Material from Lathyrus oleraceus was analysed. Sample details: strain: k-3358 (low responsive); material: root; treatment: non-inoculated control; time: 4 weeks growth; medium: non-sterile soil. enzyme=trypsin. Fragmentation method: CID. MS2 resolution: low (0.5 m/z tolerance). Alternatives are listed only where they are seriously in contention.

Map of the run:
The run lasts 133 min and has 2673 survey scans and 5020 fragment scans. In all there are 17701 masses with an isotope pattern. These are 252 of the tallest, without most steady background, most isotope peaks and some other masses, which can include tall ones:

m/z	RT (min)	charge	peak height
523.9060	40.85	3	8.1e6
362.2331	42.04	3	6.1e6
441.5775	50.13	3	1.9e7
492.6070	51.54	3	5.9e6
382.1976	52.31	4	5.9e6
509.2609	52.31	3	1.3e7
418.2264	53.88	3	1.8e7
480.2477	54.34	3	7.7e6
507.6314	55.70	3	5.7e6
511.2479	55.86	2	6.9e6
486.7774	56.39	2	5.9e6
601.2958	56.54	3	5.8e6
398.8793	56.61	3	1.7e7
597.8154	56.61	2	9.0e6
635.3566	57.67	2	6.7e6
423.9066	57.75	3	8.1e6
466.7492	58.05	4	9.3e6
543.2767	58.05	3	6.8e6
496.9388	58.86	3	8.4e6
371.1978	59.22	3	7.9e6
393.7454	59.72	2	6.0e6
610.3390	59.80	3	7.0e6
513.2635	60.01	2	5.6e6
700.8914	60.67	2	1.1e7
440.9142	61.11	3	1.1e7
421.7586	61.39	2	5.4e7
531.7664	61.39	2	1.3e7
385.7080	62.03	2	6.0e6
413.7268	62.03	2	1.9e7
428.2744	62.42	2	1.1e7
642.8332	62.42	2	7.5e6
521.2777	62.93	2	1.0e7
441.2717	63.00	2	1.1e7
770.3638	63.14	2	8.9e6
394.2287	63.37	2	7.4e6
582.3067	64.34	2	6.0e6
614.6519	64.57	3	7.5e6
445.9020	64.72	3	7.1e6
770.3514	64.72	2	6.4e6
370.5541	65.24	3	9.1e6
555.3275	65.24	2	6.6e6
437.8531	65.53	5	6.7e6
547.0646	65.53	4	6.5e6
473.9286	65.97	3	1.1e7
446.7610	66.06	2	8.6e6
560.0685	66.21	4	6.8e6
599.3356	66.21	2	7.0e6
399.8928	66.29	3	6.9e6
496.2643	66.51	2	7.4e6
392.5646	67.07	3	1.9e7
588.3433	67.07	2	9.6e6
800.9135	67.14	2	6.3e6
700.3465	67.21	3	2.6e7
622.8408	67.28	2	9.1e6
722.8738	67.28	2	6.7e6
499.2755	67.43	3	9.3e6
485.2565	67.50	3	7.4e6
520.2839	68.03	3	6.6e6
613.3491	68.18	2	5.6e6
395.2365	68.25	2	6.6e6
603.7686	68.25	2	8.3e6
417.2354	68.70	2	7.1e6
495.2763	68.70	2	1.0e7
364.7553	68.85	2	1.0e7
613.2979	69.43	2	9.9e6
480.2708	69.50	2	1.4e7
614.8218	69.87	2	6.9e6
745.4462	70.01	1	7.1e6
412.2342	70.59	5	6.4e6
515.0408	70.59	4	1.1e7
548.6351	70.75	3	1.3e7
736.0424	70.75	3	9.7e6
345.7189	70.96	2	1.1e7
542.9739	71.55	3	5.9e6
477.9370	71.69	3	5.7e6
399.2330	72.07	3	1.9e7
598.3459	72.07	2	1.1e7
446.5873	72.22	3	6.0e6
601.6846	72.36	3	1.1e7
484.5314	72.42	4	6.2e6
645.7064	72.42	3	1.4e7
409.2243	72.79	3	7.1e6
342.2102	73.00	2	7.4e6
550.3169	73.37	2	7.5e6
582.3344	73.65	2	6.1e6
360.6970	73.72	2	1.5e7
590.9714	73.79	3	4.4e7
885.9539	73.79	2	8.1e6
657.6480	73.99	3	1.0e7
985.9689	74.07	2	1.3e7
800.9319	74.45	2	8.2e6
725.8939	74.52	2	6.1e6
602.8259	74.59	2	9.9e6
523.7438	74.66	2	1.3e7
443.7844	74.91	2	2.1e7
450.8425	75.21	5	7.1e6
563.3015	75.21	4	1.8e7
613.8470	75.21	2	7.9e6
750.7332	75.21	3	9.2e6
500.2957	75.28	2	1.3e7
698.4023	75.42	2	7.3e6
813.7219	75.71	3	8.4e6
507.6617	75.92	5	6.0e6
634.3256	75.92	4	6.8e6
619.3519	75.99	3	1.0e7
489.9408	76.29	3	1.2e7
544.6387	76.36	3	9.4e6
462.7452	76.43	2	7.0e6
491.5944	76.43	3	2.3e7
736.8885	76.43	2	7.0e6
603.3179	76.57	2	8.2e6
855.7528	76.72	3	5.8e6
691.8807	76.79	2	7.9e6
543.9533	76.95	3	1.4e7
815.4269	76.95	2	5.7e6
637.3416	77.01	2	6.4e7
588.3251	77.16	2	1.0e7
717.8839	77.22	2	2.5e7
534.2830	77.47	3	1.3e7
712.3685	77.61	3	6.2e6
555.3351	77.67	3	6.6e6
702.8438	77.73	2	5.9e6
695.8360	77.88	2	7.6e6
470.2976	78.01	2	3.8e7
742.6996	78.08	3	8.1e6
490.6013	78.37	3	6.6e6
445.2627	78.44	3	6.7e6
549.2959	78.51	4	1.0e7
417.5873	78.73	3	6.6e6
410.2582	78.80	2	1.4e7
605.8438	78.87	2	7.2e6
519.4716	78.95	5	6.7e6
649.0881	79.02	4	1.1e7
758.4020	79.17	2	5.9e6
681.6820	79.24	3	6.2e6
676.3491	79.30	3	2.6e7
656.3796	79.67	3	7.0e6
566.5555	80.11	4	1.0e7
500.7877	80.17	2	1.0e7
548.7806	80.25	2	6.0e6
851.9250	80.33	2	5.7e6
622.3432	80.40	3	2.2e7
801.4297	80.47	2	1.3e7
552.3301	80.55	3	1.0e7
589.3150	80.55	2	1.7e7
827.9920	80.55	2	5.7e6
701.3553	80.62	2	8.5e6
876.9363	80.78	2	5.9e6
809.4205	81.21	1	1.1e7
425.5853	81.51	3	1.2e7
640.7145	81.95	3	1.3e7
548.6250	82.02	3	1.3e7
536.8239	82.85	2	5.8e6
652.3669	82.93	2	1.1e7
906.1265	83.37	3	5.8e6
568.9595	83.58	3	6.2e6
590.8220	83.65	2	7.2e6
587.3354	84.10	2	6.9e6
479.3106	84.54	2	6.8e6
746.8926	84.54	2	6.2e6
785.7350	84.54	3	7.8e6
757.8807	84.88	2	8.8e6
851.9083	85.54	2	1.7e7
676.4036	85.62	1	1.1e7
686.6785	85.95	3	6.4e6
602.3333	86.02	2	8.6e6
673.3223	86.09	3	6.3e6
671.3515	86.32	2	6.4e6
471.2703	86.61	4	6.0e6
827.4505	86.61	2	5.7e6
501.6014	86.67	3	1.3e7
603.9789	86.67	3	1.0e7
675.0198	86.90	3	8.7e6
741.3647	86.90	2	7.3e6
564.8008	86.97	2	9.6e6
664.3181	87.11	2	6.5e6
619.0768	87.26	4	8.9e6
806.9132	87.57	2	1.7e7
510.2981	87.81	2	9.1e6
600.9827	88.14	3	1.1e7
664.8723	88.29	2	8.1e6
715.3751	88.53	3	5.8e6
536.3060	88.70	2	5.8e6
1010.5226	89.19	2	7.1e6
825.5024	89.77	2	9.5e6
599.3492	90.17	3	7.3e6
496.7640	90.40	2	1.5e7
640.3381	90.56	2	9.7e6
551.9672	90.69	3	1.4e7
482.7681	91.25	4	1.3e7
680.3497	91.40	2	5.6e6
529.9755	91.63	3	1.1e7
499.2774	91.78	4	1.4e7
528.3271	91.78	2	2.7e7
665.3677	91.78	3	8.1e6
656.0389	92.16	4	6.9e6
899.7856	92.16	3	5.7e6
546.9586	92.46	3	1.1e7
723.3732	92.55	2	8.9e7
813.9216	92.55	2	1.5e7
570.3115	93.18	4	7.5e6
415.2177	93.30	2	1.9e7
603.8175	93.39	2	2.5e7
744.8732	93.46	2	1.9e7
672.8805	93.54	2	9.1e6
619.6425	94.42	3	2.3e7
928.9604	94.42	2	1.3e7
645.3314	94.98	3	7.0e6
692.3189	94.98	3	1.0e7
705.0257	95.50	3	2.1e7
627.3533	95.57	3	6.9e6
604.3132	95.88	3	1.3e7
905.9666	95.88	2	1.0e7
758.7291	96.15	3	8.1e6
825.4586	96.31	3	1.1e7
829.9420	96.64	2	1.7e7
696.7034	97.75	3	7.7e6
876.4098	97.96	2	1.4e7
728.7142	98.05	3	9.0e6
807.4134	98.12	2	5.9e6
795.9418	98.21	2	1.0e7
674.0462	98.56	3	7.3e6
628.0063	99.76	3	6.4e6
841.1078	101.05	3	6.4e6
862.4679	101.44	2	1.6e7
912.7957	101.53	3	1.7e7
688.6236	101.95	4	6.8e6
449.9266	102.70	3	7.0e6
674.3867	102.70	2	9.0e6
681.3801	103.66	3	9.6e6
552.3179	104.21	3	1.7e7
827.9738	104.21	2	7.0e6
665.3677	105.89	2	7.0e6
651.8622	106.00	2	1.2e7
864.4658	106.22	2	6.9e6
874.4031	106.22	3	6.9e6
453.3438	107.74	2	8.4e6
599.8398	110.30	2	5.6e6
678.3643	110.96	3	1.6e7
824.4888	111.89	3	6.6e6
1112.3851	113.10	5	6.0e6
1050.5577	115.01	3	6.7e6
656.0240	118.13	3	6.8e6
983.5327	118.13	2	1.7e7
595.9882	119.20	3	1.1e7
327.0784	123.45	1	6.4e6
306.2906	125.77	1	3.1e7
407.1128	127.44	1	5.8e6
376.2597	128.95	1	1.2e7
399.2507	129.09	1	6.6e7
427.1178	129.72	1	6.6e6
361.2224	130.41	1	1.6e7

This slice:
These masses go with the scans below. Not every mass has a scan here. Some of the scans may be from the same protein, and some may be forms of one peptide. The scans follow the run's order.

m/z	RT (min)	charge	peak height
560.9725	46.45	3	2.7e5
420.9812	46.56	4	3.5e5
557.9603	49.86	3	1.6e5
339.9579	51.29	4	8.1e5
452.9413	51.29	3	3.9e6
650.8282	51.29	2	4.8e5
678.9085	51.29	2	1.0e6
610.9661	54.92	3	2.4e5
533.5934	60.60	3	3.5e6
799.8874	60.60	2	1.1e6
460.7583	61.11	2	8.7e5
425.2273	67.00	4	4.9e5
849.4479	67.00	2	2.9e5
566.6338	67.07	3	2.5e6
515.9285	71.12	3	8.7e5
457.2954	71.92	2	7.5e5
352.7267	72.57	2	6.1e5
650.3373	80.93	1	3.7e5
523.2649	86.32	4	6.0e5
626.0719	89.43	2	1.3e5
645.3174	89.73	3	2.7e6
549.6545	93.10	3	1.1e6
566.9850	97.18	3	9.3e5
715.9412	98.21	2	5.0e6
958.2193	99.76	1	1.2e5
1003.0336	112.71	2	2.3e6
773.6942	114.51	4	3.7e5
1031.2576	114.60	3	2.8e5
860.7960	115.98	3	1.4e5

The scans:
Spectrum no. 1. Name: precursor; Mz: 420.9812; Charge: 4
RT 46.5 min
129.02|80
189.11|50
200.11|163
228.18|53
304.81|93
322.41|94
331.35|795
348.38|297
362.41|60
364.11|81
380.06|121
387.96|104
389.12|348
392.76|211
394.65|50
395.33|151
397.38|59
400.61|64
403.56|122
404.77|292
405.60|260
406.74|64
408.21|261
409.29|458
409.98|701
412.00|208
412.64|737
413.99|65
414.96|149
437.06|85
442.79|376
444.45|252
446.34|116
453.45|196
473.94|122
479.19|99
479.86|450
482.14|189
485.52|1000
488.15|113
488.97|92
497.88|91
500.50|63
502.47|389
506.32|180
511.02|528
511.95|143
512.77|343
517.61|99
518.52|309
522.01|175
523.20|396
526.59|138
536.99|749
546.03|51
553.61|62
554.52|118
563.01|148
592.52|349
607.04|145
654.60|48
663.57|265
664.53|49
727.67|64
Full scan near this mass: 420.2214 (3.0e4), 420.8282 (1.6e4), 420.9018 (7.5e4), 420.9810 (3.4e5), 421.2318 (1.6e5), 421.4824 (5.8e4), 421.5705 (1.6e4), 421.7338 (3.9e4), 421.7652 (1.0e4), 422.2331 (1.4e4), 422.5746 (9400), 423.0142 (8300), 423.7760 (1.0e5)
Fragment annotation: 129.02 is y1-H2O, 200.11 is a2, 228.18 is b2, 331.35 is y6++, 348.38 is y9+++, 389.12 is b7++ or y7++, 412.64 is b11+++, 442.79 is y12+++, 444.45 is b8-H2O++ or y8-H2O++, 446.34 is y4, 453.45 is y8++ or b8++, 485.52 is y13+++, 511.02 is b9++, 522.01 is y9++, 523.20 is y14+++, 554.52 is b10++, 607.04 is y11++, 663.57 is y12++, 727.67 is y13++
Best candidate: NLKLGIHEDSQNKGK (confidence 0.99)
From: Histidine kinase/HSP90-like ATPase domain-containing protein (KIW84_054678, A0A9D5AIS4)

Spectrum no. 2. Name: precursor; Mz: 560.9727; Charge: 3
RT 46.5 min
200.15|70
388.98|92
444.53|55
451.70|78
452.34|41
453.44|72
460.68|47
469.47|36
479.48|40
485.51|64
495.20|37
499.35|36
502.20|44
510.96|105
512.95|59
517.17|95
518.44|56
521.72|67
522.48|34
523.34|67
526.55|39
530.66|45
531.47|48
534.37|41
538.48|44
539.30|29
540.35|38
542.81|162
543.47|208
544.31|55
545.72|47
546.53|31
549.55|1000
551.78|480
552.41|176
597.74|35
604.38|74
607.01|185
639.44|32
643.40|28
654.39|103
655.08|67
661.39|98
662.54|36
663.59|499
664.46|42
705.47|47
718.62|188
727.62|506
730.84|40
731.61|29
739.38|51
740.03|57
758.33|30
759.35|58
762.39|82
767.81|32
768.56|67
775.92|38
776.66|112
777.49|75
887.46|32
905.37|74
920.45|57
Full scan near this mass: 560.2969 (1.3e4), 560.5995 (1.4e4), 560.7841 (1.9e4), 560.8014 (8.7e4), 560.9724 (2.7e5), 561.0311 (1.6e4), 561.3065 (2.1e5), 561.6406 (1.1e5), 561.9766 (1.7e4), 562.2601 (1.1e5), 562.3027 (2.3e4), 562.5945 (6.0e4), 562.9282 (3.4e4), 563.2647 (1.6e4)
The same neutral mass as scan 1, in a different charge state and at about the same time. Recurring here: scan 1's b9++, y11++, y12++ and y13++.
Fragment annotation: 200.15 is a2, 388.98 is b7++ or y7++, 469.47 is b4, 510.96 is b9++, 517.17 is y14-H2O+++, 607.01 is y11++, 639.44 is b6, 643.40 is y6-H2O, 654.39 is y12-H2O++, 661.39 is y6, 662.54 is y6 iso1, 663.59 is y12++, 718.62 is y13-H2O++, 727.62 is y13++, 776.66 is b7 or y7
Best candidate: NLKLGIHEDSQNKGK (confidence 0.99)
From: Histidine kinase/HSP90-like ATPase domain-containing protein (KIW84_054678, A0A9D5AIS4)

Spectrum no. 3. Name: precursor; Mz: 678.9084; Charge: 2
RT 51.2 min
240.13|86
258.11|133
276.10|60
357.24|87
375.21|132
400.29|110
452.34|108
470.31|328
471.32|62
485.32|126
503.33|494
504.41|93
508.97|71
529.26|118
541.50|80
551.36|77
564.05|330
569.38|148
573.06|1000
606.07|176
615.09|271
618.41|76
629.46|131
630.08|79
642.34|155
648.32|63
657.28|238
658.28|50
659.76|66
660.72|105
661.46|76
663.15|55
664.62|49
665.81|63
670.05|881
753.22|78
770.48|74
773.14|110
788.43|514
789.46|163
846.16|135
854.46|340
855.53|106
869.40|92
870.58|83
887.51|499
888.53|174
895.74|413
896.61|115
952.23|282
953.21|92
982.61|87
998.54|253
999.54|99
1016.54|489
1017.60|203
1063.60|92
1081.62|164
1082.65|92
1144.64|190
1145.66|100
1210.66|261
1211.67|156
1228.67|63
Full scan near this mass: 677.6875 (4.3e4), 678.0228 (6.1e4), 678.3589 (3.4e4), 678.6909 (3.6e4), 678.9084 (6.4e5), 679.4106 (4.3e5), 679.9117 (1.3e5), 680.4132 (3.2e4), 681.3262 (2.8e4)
Fragment annotation: 258.11 is y2-H2O, 276.10 is y2, 357.24 is y3-H2O, 375.21 is y3, 452.34 is b4-H2O, 470.31 is b4, 471.32 is b4 iso1, 485.32 is y4-H2O, 503.33 is y4, 504.41 is y4 iso1, 508.97 is y9++, 551.36 is b5-H2O, 564.05 is y10-H2O++, 569.38 is b5, 573.06 is y10++, 606.07 is b11++, 618.41 is y5, 629.46 is y11++, 670.05 is p-H2O++, 770.48 is y7-H2O, 788.43 is y7, 789.46 is y7 iso1, 854.46 is b8, 855.53 is b8 iso1, 887.51 is y8, 888.53 is y8 iso1, 982.61 is b9, 998.54 is y9-H2O, 1016.54 is y9, 1017.60 is y9 iso1, 1063.60 is b10-H2O, 1081.62 is b10, 1082.65 is b10 iso1, 1144.64 is y10, 1145.66 is y10 iso1, 1210.66 is b11, 1211.67 is b11 iso1
Best candidate: VIKEVLGDKVEK (confidence 0.99)
From: Histidine kinase/HSP90-like ATPase domain-containing protein (KIW84_054678, A0A9D5AIS4)

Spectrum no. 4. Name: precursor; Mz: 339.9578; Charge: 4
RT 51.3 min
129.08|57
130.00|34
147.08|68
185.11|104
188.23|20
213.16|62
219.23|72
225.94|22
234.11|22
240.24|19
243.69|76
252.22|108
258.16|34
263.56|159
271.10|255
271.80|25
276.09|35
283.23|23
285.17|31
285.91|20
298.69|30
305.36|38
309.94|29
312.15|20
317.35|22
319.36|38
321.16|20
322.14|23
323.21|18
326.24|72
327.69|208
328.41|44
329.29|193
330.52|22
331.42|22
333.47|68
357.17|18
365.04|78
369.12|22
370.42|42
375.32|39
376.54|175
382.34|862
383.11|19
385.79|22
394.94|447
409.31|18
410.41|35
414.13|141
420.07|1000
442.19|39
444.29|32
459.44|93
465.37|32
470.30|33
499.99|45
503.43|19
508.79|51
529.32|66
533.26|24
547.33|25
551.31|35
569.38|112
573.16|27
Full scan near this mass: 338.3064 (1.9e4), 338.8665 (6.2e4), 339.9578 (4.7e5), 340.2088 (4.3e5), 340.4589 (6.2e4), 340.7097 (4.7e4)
The same neutral mass as scan 3, in a different charge state and at about the same time. The peaks in common include that scan's b4, b5, y2 and y3.
Fragment annotation: 147.08 is y1, 185.11 is a2, 213.16 is b2, 252.22 is y4++, 263.56 is y7+++, 276.09 is y2, 329.29 is y6-H2O++, 375.32 is y3, 382.34 is y10+++, 394.94 is y7++, 420.07 is y11+++, 470.30 is b4, 569.38 is b5
Best candidate: VIKEVLGDKVEK (confidence 0.99)
From: Histidine kinase/HSP90-like ATPase domain-containing protein (KIW84_054678, A0A9D5AIS4)

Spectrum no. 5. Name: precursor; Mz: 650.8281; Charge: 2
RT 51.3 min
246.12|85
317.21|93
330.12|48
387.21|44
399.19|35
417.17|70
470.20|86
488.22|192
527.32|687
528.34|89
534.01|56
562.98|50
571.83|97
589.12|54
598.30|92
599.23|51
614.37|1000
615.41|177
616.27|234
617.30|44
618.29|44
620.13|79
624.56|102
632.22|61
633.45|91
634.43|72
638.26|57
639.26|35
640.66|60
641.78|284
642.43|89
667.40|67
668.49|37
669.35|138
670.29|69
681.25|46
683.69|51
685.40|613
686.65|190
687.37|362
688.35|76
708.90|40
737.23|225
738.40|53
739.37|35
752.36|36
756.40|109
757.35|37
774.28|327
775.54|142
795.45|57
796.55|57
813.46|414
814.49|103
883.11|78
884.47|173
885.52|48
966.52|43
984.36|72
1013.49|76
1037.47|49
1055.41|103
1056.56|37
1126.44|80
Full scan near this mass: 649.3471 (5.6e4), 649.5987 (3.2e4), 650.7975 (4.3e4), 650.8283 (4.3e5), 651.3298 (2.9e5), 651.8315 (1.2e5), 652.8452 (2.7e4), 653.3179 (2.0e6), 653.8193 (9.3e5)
Fragment annotation: 598.30 is y5-NH3 or b8-NH3, 641.78 is p-H2O++, 669.35 is y6-NH3 or b9-NH3, 1013.49 is b12, 1126.44 is b13
Best candidate: DGVSAGAGATEPIR (confidence 0.25); GNIEIDNGEALR (confidence 0.15)
From: J domain-containing protein (KIW84_072591, A0A9D4VMM1), if the peptide is right

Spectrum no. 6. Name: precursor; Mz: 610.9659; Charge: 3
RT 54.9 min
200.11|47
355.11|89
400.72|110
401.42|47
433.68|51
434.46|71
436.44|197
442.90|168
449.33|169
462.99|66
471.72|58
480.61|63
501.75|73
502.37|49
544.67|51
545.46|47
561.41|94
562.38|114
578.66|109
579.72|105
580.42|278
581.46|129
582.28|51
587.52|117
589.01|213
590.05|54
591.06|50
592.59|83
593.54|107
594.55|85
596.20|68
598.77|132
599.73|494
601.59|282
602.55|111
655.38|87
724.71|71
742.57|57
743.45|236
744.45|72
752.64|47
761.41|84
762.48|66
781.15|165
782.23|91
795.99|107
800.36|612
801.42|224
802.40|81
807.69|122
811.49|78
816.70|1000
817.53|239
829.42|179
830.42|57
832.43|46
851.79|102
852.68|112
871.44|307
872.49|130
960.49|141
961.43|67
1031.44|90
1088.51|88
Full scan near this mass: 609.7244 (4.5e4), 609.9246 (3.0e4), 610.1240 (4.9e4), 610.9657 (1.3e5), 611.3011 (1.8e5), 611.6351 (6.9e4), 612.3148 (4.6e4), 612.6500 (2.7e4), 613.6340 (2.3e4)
Fragment annotation: 200.11 is b2, 400.72 is y7++, 436.44 is y8++, 449.33 is y4, 471.72 is b9-H2O++, 501.75 is y9++, 562.38 is y5-H2O or b16+++, 580.42 is y5, 581.46 is y5 iso1, 587.52 is y16+++, 589.01 is y11++, 655.38 is b6, 743.45 is y6, 744.45 is y6 iso1, 781.15 is y14++, 800.36 is y7, 801.42 is y7 iso1, 811.49 is b8-H2O, 816.70 is y15++, 829.42 is b8, 830.42 is b8 iso1, 871.44 is y8, 872.49 is y8 iso1, 960.49 is b9, 961.43 is b9 iso1, 1031.44 is b10, 1088.51 is b11
Best candidate: AQALRDSSMAGYMSSKK (confidence 0.99)
From: Histidine kinase/HSP90-like ATPase domain-containing protein (KIW84_054678, A0A9D5AIS4)

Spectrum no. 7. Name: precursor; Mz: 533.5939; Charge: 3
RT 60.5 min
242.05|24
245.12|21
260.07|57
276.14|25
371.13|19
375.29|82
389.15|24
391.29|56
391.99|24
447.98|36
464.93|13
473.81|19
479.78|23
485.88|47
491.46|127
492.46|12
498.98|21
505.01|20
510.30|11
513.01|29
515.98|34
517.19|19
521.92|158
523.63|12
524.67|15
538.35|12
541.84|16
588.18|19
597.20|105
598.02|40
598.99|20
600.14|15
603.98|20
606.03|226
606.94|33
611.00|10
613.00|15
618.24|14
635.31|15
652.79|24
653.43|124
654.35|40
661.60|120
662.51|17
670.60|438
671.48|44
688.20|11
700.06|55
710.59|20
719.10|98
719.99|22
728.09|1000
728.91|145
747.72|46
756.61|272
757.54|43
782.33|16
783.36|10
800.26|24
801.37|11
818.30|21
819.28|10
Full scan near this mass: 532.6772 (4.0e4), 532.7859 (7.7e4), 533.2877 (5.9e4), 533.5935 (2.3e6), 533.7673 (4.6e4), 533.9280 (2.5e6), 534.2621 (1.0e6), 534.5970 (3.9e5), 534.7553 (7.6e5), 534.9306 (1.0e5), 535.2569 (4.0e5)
Fragment annotation: 242.05 is b3-H2O, 260.07 is b3, 276.14 is y2, 375.29 is y3, 389.15 is b4, 447.98 is y7++, 491.46 is y8++, 597.20 is y10-H2O++ or y10-NH3++, 606.03 is y10++, 653.43 is y5, 654.35 is y5 iso1, 661.60 is y11-H2O++, 670.60 is y11++, 719.10 is y12-H2O++, 728.09 is y12++, 756.61 is y13++, 818.30 is b8, 819.28 is b8 iso1
Best candidate: SGDEQTSLKDYVTR (confidence 0.99)
From: Histidine kinase/HSP90-like ATPase domain-containing protein (KIW84_054678, A0A9D5AIS4)

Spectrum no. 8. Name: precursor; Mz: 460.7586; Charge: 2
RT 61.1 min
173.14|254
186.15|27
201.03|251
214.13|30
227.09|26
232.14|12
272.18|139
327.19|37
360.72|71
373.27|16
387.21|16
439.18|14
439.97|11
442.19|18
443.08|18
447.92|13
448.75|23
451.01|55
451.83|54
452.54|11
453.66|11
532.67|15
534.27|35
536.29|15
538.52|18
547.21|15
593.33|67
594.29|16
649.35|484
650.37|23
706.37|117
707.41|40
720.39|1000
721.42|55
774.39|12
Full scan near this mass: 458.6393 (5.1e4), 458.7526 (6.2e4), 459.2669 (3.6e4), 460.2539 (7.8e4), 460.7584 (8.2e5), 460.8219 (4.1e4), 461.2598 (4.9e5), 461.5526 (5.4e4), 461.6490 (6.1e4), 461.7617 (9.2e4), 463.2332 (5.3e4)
Fragment annotation: 173.14 is a2, 201.03 is b2, 272.18 is b3, 360.72 is y6++, 534.27 is y4-H2O, 649.35 is y5, 650.37 is y5 iso1, 720.39 is y6, 721.42 is y6 iso1
Best candidate: SLAPIYEK (confidence 0.98)
From: protein disulfide-isomerase (KIW84_064444, A0A9D4WBQ9)

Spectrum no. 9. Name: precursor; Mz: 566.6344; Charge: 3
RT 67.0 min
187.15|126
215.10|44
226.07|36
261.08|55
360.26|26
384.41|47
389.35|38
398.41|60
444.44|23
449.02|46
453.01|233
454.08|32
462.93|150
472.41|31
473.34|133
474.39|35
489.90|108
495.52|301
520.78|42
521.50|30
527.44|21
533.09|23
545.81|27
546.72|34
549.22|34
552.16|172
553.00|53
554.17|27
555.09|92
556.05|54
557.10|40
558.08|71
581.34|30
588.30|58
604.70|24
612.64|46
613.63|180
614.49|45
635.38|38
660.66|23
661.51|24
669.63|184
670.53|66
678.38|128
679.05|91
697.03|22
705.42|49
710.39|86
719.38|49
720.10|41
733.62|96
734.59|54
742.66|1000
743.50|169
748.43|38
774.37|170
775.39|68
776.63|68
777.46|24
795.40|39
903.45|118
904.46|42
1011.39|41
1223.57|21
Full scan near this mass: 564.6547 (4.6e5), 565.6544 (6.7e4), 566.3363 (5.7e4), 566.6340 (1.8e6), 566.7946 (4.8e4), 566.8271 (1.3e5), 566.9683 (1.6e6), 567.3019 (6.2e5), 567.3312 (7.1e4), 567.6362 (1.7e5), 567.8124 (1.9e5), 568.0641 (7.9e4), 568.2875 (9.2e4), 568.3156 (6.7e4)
Fragment annotation: 187.15 is a2, 215.10 is b2, 261.08 is y2, 360.26 is y3, 398.41 is b7++, 462.93 is b8++, 473.34 is y4, 474.39 is y4 iso1, 495.52 is y12+++, 520.78 is y8++, 588.30 is y5, 613.63 is b10++ or y10++, 669.63 is b11++ or y11-H2O++, 678.38 is y11++, 710.39 is b12-H2O++, 719.38 is b12++, 733.62 is y12-H2O++, 742.66 is y12++, 774.37 is y6, 775.39 is y6 iso1, 795.40 is b7, 903.45 is y7, 904.46 is y7 iso1
Best candidate: TIKEVSHEWDLVNK (confidence 0.99)
From: Histidine kinase/HSP90-like ATPase domain-containing protein (KIW84_054678, A0A9D5AIS4)

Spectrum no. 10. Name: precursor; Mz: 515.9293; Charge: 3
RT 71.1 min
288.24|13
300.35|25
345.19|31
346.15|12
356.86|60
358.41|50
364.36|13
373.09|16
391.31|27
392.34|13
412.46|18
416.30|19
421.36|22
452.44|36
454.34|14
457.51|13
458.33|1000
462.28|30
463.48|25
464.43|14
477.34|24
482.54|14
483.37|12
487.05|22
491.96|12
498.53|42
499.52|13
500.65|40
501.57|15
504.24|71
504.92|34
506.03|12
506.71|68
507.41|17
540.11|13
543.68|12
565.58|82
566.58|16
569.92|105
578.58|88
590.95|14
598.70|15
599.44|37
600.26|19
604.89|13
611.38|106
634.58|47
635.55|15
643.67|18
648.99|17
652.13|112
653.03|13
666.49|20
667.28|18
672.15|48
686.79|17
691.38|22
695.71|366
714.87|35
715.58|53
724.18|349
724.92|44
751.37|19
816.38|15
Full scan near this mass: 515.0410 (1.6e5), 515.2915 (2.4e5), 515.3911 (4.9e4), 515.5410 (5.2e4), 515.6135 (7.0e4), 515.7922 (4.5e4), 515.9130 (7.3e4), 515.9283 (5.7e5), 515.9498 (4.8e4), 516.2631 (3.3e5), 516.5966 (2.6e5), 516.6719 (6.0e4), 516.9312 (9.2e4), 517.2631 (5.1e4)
Fragment annotation: 421.36 is y7++, 462.28 is y4, 578.58 is y10++ or b11++, 599.44 is y5, 600.26 is y5 iso1, 652.13 is y11++, 695.71 is y12++, 724.18 is y13++
Best candidate: VGSFQGEEIHAPFK (confidence 0.99)
From: inositol-3-phosphate synthase (KIW84_052674, A0A9D4WQZ3)

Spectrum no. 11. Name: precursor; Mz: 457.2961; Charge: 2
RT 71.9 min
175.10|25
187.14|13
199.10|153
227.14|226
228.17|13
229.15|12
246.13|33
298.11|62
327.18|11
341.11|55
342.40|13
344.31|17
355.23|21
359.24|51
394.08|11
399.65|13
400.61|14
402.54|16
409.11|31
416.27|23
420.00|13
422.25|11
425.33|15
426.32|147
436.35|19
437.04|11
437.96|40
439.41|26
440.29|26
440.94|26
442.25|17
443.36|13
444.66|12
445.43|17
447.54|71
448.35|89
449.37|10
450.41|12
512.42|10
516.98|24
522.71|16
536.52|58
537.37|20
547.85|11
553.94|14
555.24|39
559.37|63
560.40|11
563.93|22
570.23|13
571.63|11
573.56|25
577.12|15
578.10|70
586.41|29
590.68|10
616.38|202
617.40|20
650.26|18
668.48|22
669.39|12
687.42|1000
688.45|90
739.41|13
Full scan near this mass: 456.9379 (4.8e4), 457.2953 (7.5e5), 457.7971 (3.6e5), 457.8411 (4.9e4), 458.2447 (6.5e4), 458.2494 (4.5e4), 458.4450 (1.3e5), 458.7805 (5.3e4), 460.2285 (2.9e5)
Fragment annotation: 175.10 is y1, 199.10 is a2, 227.14 is b2, 246.13 is y2, 298.11 is b3, 355.23 is b4, 359.24 is y3, 426.32 is a5, 448.35 is p-H2O++, 555.24 is b6, 559.37 is y5, 560.40 is y5 iso1, 616.38 is y6, 617.40 is y6 iso1, 668.48 is b7, 687.42 is y7, 688.45 is y7 iso1
Best candidate: LLAGVTIAR (confidence 0.99)
From: Histone H2A (KIW84_057827, A0A9D4X383)

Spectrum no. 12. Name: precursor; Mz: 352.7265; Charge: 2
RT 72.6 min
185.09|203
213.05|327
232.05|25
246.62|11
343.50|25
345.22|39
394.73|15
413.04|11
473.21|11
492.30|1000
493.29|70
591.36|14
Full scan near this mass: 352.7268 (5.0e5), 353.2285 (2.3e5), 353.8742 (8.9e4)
Fragment annotation: no ion series assigned
Best candidate: none found

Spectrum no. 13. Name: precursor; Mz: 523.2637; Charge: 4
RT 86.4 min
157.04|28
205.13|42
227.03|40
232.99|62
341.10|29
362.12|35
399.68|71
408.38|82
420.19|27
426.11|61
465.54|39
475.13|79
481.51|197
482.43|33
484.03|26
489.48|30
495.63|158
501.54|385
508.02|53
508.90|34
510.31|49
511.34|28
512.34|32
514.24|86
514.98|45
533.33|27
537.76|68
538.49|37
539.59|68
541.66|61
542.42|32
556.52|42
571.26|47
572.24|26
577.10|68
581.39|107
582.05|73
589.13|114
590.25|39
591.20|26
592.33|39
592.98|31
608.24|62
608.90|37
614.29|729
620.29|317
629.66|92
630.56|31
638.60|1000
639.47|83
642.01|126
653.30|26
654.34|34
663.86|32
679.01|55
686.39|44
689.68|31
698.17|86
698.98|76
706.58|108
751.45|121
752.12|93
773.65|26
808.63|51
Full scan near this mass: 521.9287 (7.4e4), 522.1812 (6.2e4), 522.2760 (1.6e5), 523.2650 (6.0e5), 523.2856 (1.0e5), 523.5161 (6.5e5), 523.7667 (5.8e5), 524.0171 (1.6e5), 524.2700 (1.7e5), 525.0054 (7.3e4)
Fragment annotation: 205.13 is a2, 232.99 is b2, 362.12 is b3, 408.38 is b7++, 475.13 is b4, 481.51 is y7++, 501.54 is y12+++, 581.39 is y9++, 589.13 is b5, 590.25 is b5 iso1, 620.29 is y15+++, 629.66 is y10-H2O++ or y10-NH3++, 638.60 is y10++, 751.45 is y12++
Best candidate: TMEINPENSIMEELRKR (confidence 0.99)
From: Histidine kinase/HSP90-like ATPase domain-containing protein (KIW84_054678, A0A9D5AIS4)

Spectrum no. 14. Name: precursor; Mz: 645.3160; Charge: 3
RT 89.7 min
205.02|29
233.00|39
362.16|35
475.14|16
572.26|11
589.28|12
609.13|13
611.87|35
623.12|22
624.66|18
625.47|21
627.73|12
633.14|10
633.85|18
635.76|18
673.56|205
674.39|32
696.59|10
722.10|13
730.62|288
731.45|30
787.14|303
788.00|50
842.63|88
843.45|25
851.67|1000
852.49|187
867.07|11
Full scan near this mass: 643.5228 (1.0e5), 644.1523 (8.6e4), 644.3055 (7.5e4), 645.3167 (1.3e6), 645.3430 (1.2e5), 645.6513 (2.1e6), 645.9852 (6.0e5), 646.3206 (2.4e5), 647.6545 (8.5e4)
Compared with scan 13, this peptide measures about 156.10 Da lighter. Recurring here: scan 13's b2, b3 and b5. Moved by the same mass, divided by the ion's charge: that scan's y12++ to 673.56 (y11++ here).
Fragment annotation: 205.02 is a2, 233.00 is b2, 362.16 is b3, 589.28 is b5, 611.87 is y15+++, 673.56 is y11++, 730.62 is y12++, 787.14 is y13++, 842.63 is y14-H2O++, 851.67 is y14++
Best candidate: TMEINPENSIMEELRK (confidence 0.90)
From: Histidine kinase/HSP90-like ATPase domain-containing protein (KIW84_054678, A0A9D5AIS4)

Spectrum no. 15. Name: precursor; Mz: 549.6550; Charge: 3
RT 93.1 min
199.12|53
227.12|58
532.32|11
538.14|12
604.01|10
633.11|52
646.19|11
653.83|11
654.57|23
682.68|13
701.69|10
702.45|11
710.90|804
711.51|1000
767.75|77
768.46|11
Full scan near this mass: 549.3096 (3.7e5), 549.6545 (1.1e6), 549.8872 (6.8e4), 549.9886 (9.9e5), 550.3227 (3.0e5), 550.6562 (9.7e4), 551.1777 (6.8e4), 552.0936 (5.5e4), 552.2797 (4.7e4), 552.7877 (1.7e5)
Fragment annotation: 199.12 is a2, 227.12 is b2, 633.11 is y11++, 710.90 is y13++, 767.75 is y14++
Best candidate: IIGVDLVSSRFELAK (confidence 0.90)
From: Alcohol dehydrogenase 1 (P12886)

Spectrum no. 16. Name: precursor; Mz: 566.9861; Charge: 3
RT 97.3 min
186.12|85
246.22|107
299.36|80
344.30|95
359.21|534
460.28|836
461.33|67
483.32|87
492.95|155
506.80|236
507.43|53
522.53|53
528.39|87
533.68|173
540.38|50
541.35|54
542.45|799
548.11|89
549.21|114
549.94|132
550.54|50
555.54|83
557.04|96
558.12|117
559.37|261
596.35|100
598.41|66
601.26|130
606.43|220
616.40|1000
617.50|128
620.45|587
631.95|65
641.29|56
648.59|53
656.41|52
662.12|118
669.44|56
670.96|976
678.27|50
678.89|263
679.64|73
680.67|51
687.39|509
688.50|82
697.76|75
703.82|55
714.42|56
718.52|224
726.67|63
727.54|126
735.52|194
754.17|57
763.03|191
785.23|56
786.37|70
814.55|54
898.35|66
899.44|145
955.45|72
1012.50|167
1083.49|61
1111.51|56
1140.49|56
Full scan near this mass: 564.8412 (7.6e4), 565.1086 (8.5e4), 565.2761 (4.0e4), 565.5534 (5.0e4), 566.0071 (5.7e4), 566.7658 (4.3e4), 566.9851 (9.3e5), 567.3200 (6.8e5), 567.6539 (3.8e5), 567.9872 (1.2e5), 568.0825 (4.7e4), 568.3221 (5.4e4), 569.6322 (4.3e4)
Against scan 11, the neutral mass is about 785.36 Da heavier. Shared peaks include scan 11's y2, y3, y5, y6 and y7. Moved by the same mass: scan 11's b2 to 1012.50 (b9 here), b3 to 1083.49 (b10 here), b4 to 1140.49 (b11 here).
Fragment annotation: 246.22 is y2, 344.30 is y7++, 359.21 is y3, 460.28 is y4, 461.33 is y4 iso1, 506.80 is b9++, 542.45 is b10++, 549.94 is y11++, 559.37 is y5, 598.41 is y6-H2O, 601.26 is b5, 606.43 is y12++, 616.40 is y6, 617.50 is y6 iso1, 620.45 is b12++, 641.29 is b6-NH3, 662.12 is y13-H2O++ or b13-H2O++, 669.44 is y7-H2O, 670.96 is y13++ or b13++, 687.39 is y7, 688.50 is y7 iso1, 718.52 is b14-H2O++, 727.54 is b14++, 735.52 is y14++, 763.03 is b15++, 786.37 is b7, 899.44 is b8, 1012.50 is b9, 1083.49 is b10, 1140.49 is b11
Best candidate: NDEELGKLLAGVTIAR (confidence 0.99)
From: Histone H2A (KIW84_057827, A0A9D4X383)

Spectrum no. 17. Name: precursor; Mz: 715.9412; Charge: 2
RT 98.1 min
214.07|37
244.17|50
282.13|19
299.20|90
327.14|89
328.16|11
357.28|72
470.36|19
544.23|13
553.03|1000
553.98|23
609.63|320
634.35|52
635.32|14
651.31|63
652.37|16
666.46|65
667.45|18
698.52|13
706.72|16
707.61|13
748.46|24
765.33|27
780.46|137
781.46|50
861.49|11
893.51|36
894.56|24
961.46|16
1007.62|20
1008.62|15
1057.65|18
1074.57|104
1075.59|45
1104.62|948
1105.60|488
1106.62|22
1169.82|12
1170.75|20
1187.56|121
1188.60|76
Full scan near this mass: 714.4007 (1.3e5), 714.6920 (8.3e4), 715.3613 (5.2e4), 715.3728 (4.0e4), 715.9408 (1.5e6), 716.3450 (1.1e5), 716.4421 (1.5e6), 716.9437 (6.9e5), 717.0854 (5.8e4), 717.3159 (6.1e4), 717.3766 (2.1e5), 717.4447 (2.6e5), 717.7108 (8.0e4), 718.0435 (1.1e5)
Fragment annotation: 214.07 is b3, 244.17 is y2, 299.20 is a4, 327.14 is b4, 357.28 is y3, 470.36 is y4, 553.03 is y10++, 609.63 is y11++, 634.35 is b7-NH3, 635.32 is b7-NH3 iso1, 651.31 is b7, 652.37 is b7 iso1, 666.46 is y6, 667.45 is y6 iso1, 748.46 is b8-NH3, 765.33 is b8, 780.46 is y7, 781.46 is y7 iso1, 893.51 is y8, 894.56 is y8 iso1, 961.46 is b10, 1007.62 is y9, 1008.62 is y9 iso1, 1074.57 is b11, 1075.59 is b11 iso1, 1104.62 is y10, 1105.60 is y10 iso1, 1187.56 is b12, 1188.60 is b12 iso1
Best candidate: GGVLPNINPVLLPK (confidence 0.99)
From: Histone H2A (KIW84_057827, A0A9D4X383)

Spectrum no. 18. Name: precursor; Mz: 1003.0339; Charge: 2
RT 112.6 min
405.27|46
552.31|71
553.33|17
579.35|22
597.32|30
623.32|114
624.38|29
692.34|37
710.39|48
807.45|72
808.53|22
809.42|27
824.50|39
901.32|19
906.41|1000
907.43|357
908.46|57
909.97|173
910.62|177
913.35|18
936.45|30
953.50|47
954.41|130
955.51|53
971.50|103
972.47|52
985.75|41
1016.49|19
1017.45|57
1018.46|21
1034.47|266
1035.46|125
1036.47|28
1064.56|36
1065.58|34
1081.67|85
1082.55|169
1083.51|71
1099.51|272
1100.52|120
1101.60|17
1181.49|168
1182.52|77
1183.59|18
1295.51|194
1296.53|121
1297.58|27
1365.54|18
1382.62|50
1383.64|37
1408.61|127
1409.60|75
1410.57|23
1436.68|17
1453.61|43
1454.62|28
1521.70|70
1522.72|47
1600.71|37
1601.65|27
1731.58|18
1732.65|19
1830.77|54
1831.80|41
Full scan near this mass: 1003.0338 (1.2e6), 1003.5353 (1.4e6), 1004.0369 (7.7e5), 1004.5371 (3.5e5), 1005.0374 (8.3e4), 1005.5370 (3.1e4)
Fragment annotation: no ion series assigned
Best candidate: none found

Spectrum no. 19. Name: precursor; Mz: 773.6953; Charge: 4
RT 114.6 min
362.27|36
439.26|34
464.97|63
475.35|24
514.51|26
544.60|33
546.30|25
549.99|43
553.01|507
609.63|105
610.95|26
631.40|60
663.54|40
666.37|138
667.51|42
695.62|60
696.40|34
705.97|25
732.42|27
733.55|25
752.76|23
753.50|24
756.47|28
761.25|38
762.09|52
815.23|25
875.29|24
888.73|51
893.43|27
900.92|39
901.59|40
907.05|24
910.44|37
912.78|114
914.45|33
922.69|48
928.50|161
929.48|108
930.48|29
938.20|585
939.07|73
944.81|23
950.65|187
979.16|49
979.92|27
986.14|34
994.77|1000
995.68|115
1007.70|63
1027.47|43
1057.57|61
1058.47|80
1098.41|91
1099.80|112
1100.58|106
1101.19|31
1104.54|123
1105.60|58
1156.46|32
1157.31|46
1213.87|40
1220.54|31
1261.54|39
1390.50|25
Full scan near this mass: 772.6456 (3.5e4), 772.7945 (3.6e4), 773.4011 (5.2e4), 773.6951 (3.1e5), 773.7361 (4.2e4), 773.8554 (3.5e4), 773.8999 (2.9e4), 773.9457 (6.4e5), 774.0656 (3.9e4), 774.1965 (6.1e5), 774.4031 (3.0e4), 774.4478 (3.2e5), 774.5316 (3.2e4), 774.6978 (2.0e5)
Compared with scan 17, the neutral mass is about 1660.88 Da heavier. Recurring here: scan 17's y6, y8, y9, y10, y10++ and y11++.
Fragment annotation: 553.01 is y10++, 609.63 is y11++, 666.37 is y6, 667.51 is y6 iso1, 893.43 is y8, 912.78 is b27+++, 938.20 is b19++, 994.77 is b20++, 1007.70 is y9, 1099.80 is b22++, 1104.54 is y10, 1105.60 is y10 iso1
Best candidate: NDEELGKLLAGVTIAHGGVLPNINPVLLPK (confidence 0.90)
From: a variant or close relative of Histone H2A (KIW84_057827, A0A9D4X383)

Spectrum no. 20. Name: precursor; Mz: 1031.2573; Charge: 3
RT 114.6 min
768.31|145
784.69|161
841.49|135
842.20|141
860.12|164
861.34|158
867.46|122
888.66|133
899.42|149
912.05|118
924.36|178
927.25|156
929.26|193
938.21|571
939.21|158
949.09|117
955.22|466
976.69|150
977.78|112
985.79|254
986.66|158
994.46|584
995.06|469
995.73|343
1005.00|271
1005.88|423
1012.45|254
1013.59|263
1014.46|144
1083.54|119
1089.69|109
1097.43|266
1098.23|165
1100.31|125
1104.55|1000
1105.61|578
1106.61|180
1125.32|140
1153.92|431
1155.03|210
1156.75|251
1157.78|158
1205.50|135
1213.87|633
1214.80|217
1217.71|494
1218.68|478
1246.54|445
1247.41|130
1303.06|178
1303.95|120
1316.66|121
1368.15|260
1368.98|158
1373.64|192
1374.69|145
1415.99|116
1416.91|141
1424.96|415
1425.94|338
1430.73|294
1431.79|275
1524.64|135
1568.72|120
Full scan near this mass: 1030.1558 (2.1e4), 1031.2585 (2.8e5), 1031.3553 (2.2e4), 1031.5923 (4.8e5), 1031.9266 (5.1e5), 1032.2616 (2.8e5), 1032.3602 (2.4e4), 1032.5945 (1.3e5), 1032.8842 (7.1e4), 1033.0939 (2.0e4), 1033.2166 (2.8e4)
The same neutral mass as scan 19, in a different charge state and at about the same time. The peaks in common include that scan's b19++, b20++ and y10.
Fragment annotation: 768.31 is b7-H2O, 784.69 is y15++, 860.12 is b17++, 888.66 is b18++, 899.42 is b8, 927.25 is y18++, 938.21 is b19++, 955.22 is y28+++, 976.69 is y19++, 994.46 is b20++, 1005.00 is y20++, 1012.45 is b9, 1083.54 is b10, 1097.43 is y22++, 1100.31 is b22++, 1104.55 is y10, 1105.61 is y10 iso1, 1153.92 is y23++, 1156.75 is b23++, 1213.87 is b24++, 1217.71 is y11, 1218.68 is y11 iso1, 1246.54 is y25++, 1316.66 is y12, 1368.15 is b27++, 1373.64 is y13, 1374.69 is y13 iso1, 1424.96 is b28++, 1430.73 is y14, 1524.64 is b15
Best candidate: NDEELGKLLAGVTIAHGGVLPNINPVLLPK (confidence 0.99)
From: a variant or close relative of Histone H2A (KIW84_057827, A0A9D4X383)

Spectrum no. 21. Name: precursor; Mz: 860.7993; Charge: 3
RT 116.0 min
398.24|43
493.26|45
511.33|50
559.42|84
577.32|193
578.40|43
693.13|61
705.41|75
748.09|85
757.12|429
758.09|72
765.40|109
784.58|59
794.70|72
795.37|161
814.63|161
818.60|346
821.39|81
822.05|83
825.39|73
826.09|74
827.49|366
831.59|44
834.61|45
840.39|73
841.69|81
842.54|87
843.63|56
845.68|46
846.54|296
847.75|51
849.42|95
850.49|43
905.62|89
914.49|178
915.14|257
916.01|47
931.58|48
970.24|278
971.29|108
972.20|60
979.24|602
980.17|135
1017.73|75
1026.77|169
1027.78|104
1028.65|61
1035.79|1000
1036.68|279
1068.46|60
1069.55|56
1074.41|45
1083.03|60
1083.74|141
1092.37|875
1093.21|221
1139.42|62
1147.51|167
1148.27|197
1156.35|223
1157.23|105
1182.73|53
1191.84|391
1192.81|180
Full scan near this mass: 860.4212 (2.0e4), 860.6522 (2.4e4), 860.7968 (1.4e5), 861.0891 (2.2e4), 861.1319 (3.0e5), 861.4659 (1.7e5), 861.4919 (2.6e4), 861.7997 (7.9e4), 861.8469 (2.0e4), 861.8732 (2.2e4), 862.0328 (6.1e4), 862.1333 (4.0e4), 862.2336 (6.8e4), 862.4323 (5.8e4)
Fragment annotation: no ion series assigned
Best candidate: unassigned

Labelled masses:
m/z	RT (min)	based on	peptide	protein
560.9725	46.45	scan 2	NLKLGIHEDSQNKGK	Histidine kinase/HSP90-like ATPase domain-containing protein (A0A9D5AIS4)
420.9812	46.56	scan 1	NLKLGIHEDSQNKGK	Histidine kinase/HSP90-like ATPase domain-containing protein (A0A9D5AIS4)
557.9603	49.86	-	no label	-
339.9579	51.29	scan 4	VIKEVLGDKVEK	Histidine kinase/HSP90-like ATPase domain-containing protein (A0A9D5AIS4)
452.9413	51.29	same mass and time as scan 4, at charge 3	VIKEVLGDKVEK	Histidine kinase/HSP90-like ATPase domain-containing protein (A0A9D5AIS4)
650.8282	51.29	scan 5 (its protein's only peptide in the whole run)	DGVSAGAGATEPIR (only a guess)	J domain-containing protein (A0A9D4VMM1), if the peptide is right (rests on one peptide)
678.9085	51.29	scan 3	VIKEVLGDKVEK	Histidine kinase/HSP90-like ATPase domain-containing protein (A0A9D5AIS4)
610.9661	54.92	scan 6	AQALRDSSMAGYMSSKK	Histidine kinase/HSP90-like ATPase domain-containing protein (A0A9D5AIS4)
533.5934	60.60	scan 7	SGDEQTSLKDYVTR	Histidine kinase/HSP90-like ATPase domain-containing protein (A0A9D5AIS4)
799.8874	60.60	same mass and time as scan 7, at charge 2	SGDEQTSLKDYVTR	Histidine kinase/HSP90-like ATPase domain-containing protein (A0A9D5AIS4)
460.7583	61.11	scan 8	SLAPIYEK	protein disulfide-isomerase (A0A9D4WBQ9)
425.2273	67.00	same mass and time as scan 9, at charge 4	TIKEVSHEWDLVNK	Histidine kinase/HSP90-like ATPase domain-containing protein (A0A9D5AIS4)
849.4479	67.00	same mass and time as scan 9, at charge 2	TIKEVSHEWDLVNK	Histidine kinase/HSP90-like ATPase domain-containing protein (A0A9D5AIS4)
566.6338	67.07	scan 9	TIKEVSHEWDLVNK	Histidine kinase/HSP90-like ATPase domain-containing protein (A0A9D5AIS4)
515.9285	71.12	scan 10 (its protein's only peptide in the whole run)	VGSFQGEEIHAPFK	inositol-3-phosphate synthase (A0A9D4WQZ3) (rests on one peptide)
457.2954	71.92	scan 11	LLAGVTIAR	Histone H2A (A0A9D4X383)
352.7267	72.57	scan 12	no label	-
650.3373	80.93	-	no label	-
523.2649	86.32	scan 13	TMEINPENSIMEELRKR	Histidine kinase/HSP90-like ATPase domain-containing protein (A0A9D5AIS4)
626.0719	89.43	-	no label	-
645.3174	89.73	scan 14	TMEINPENSIMEELRK	Histidine kinase/HSP90-like ATPase domain-containing protein (A0A9D5AIS4)
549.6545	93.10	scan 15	IIGVDLVSSRFELAK	Alcohol dehydrogenase 1 (P12886)
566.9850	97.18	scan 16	NDEELGKLLAGVTIAR	Histone H2A (A0A9D4X383)
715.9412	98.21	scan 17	GGVLPNINPVLLPK	Histone H2A (A0A9D4X383)
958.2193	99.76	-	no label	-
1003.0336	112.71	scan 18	no label	-
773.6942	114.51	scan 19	NDEELGKLLAGVTIAHGGVLPNINPVLLPK	a variant or close relative of Histone H2A (A0A9D4X383)
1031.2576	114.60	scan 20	NDEELGKLLAGVTIAHGGVLPNINPVLLPK	a variant or close relative of Histone H2A (A0A9D4X383)
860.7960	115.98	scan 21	no label	-

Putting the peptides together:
- Scans 1, 2, 3, 4, 6, 7, 9, 13 and 14: 7 peptides of Histidine kinase/HSP90-like ATPase domain-containing protein (KIW84_054678, A0A9D5AIS4). These scans cover residues 250-263, 415-429, 441-454, 545-556 and 587-620 of its 699 residues.
- Scans 11, 16, 17, 19 and 20: 4 peptides of Histone H2A (KIW84_057827, A0A9D4X383) or of its close relatives.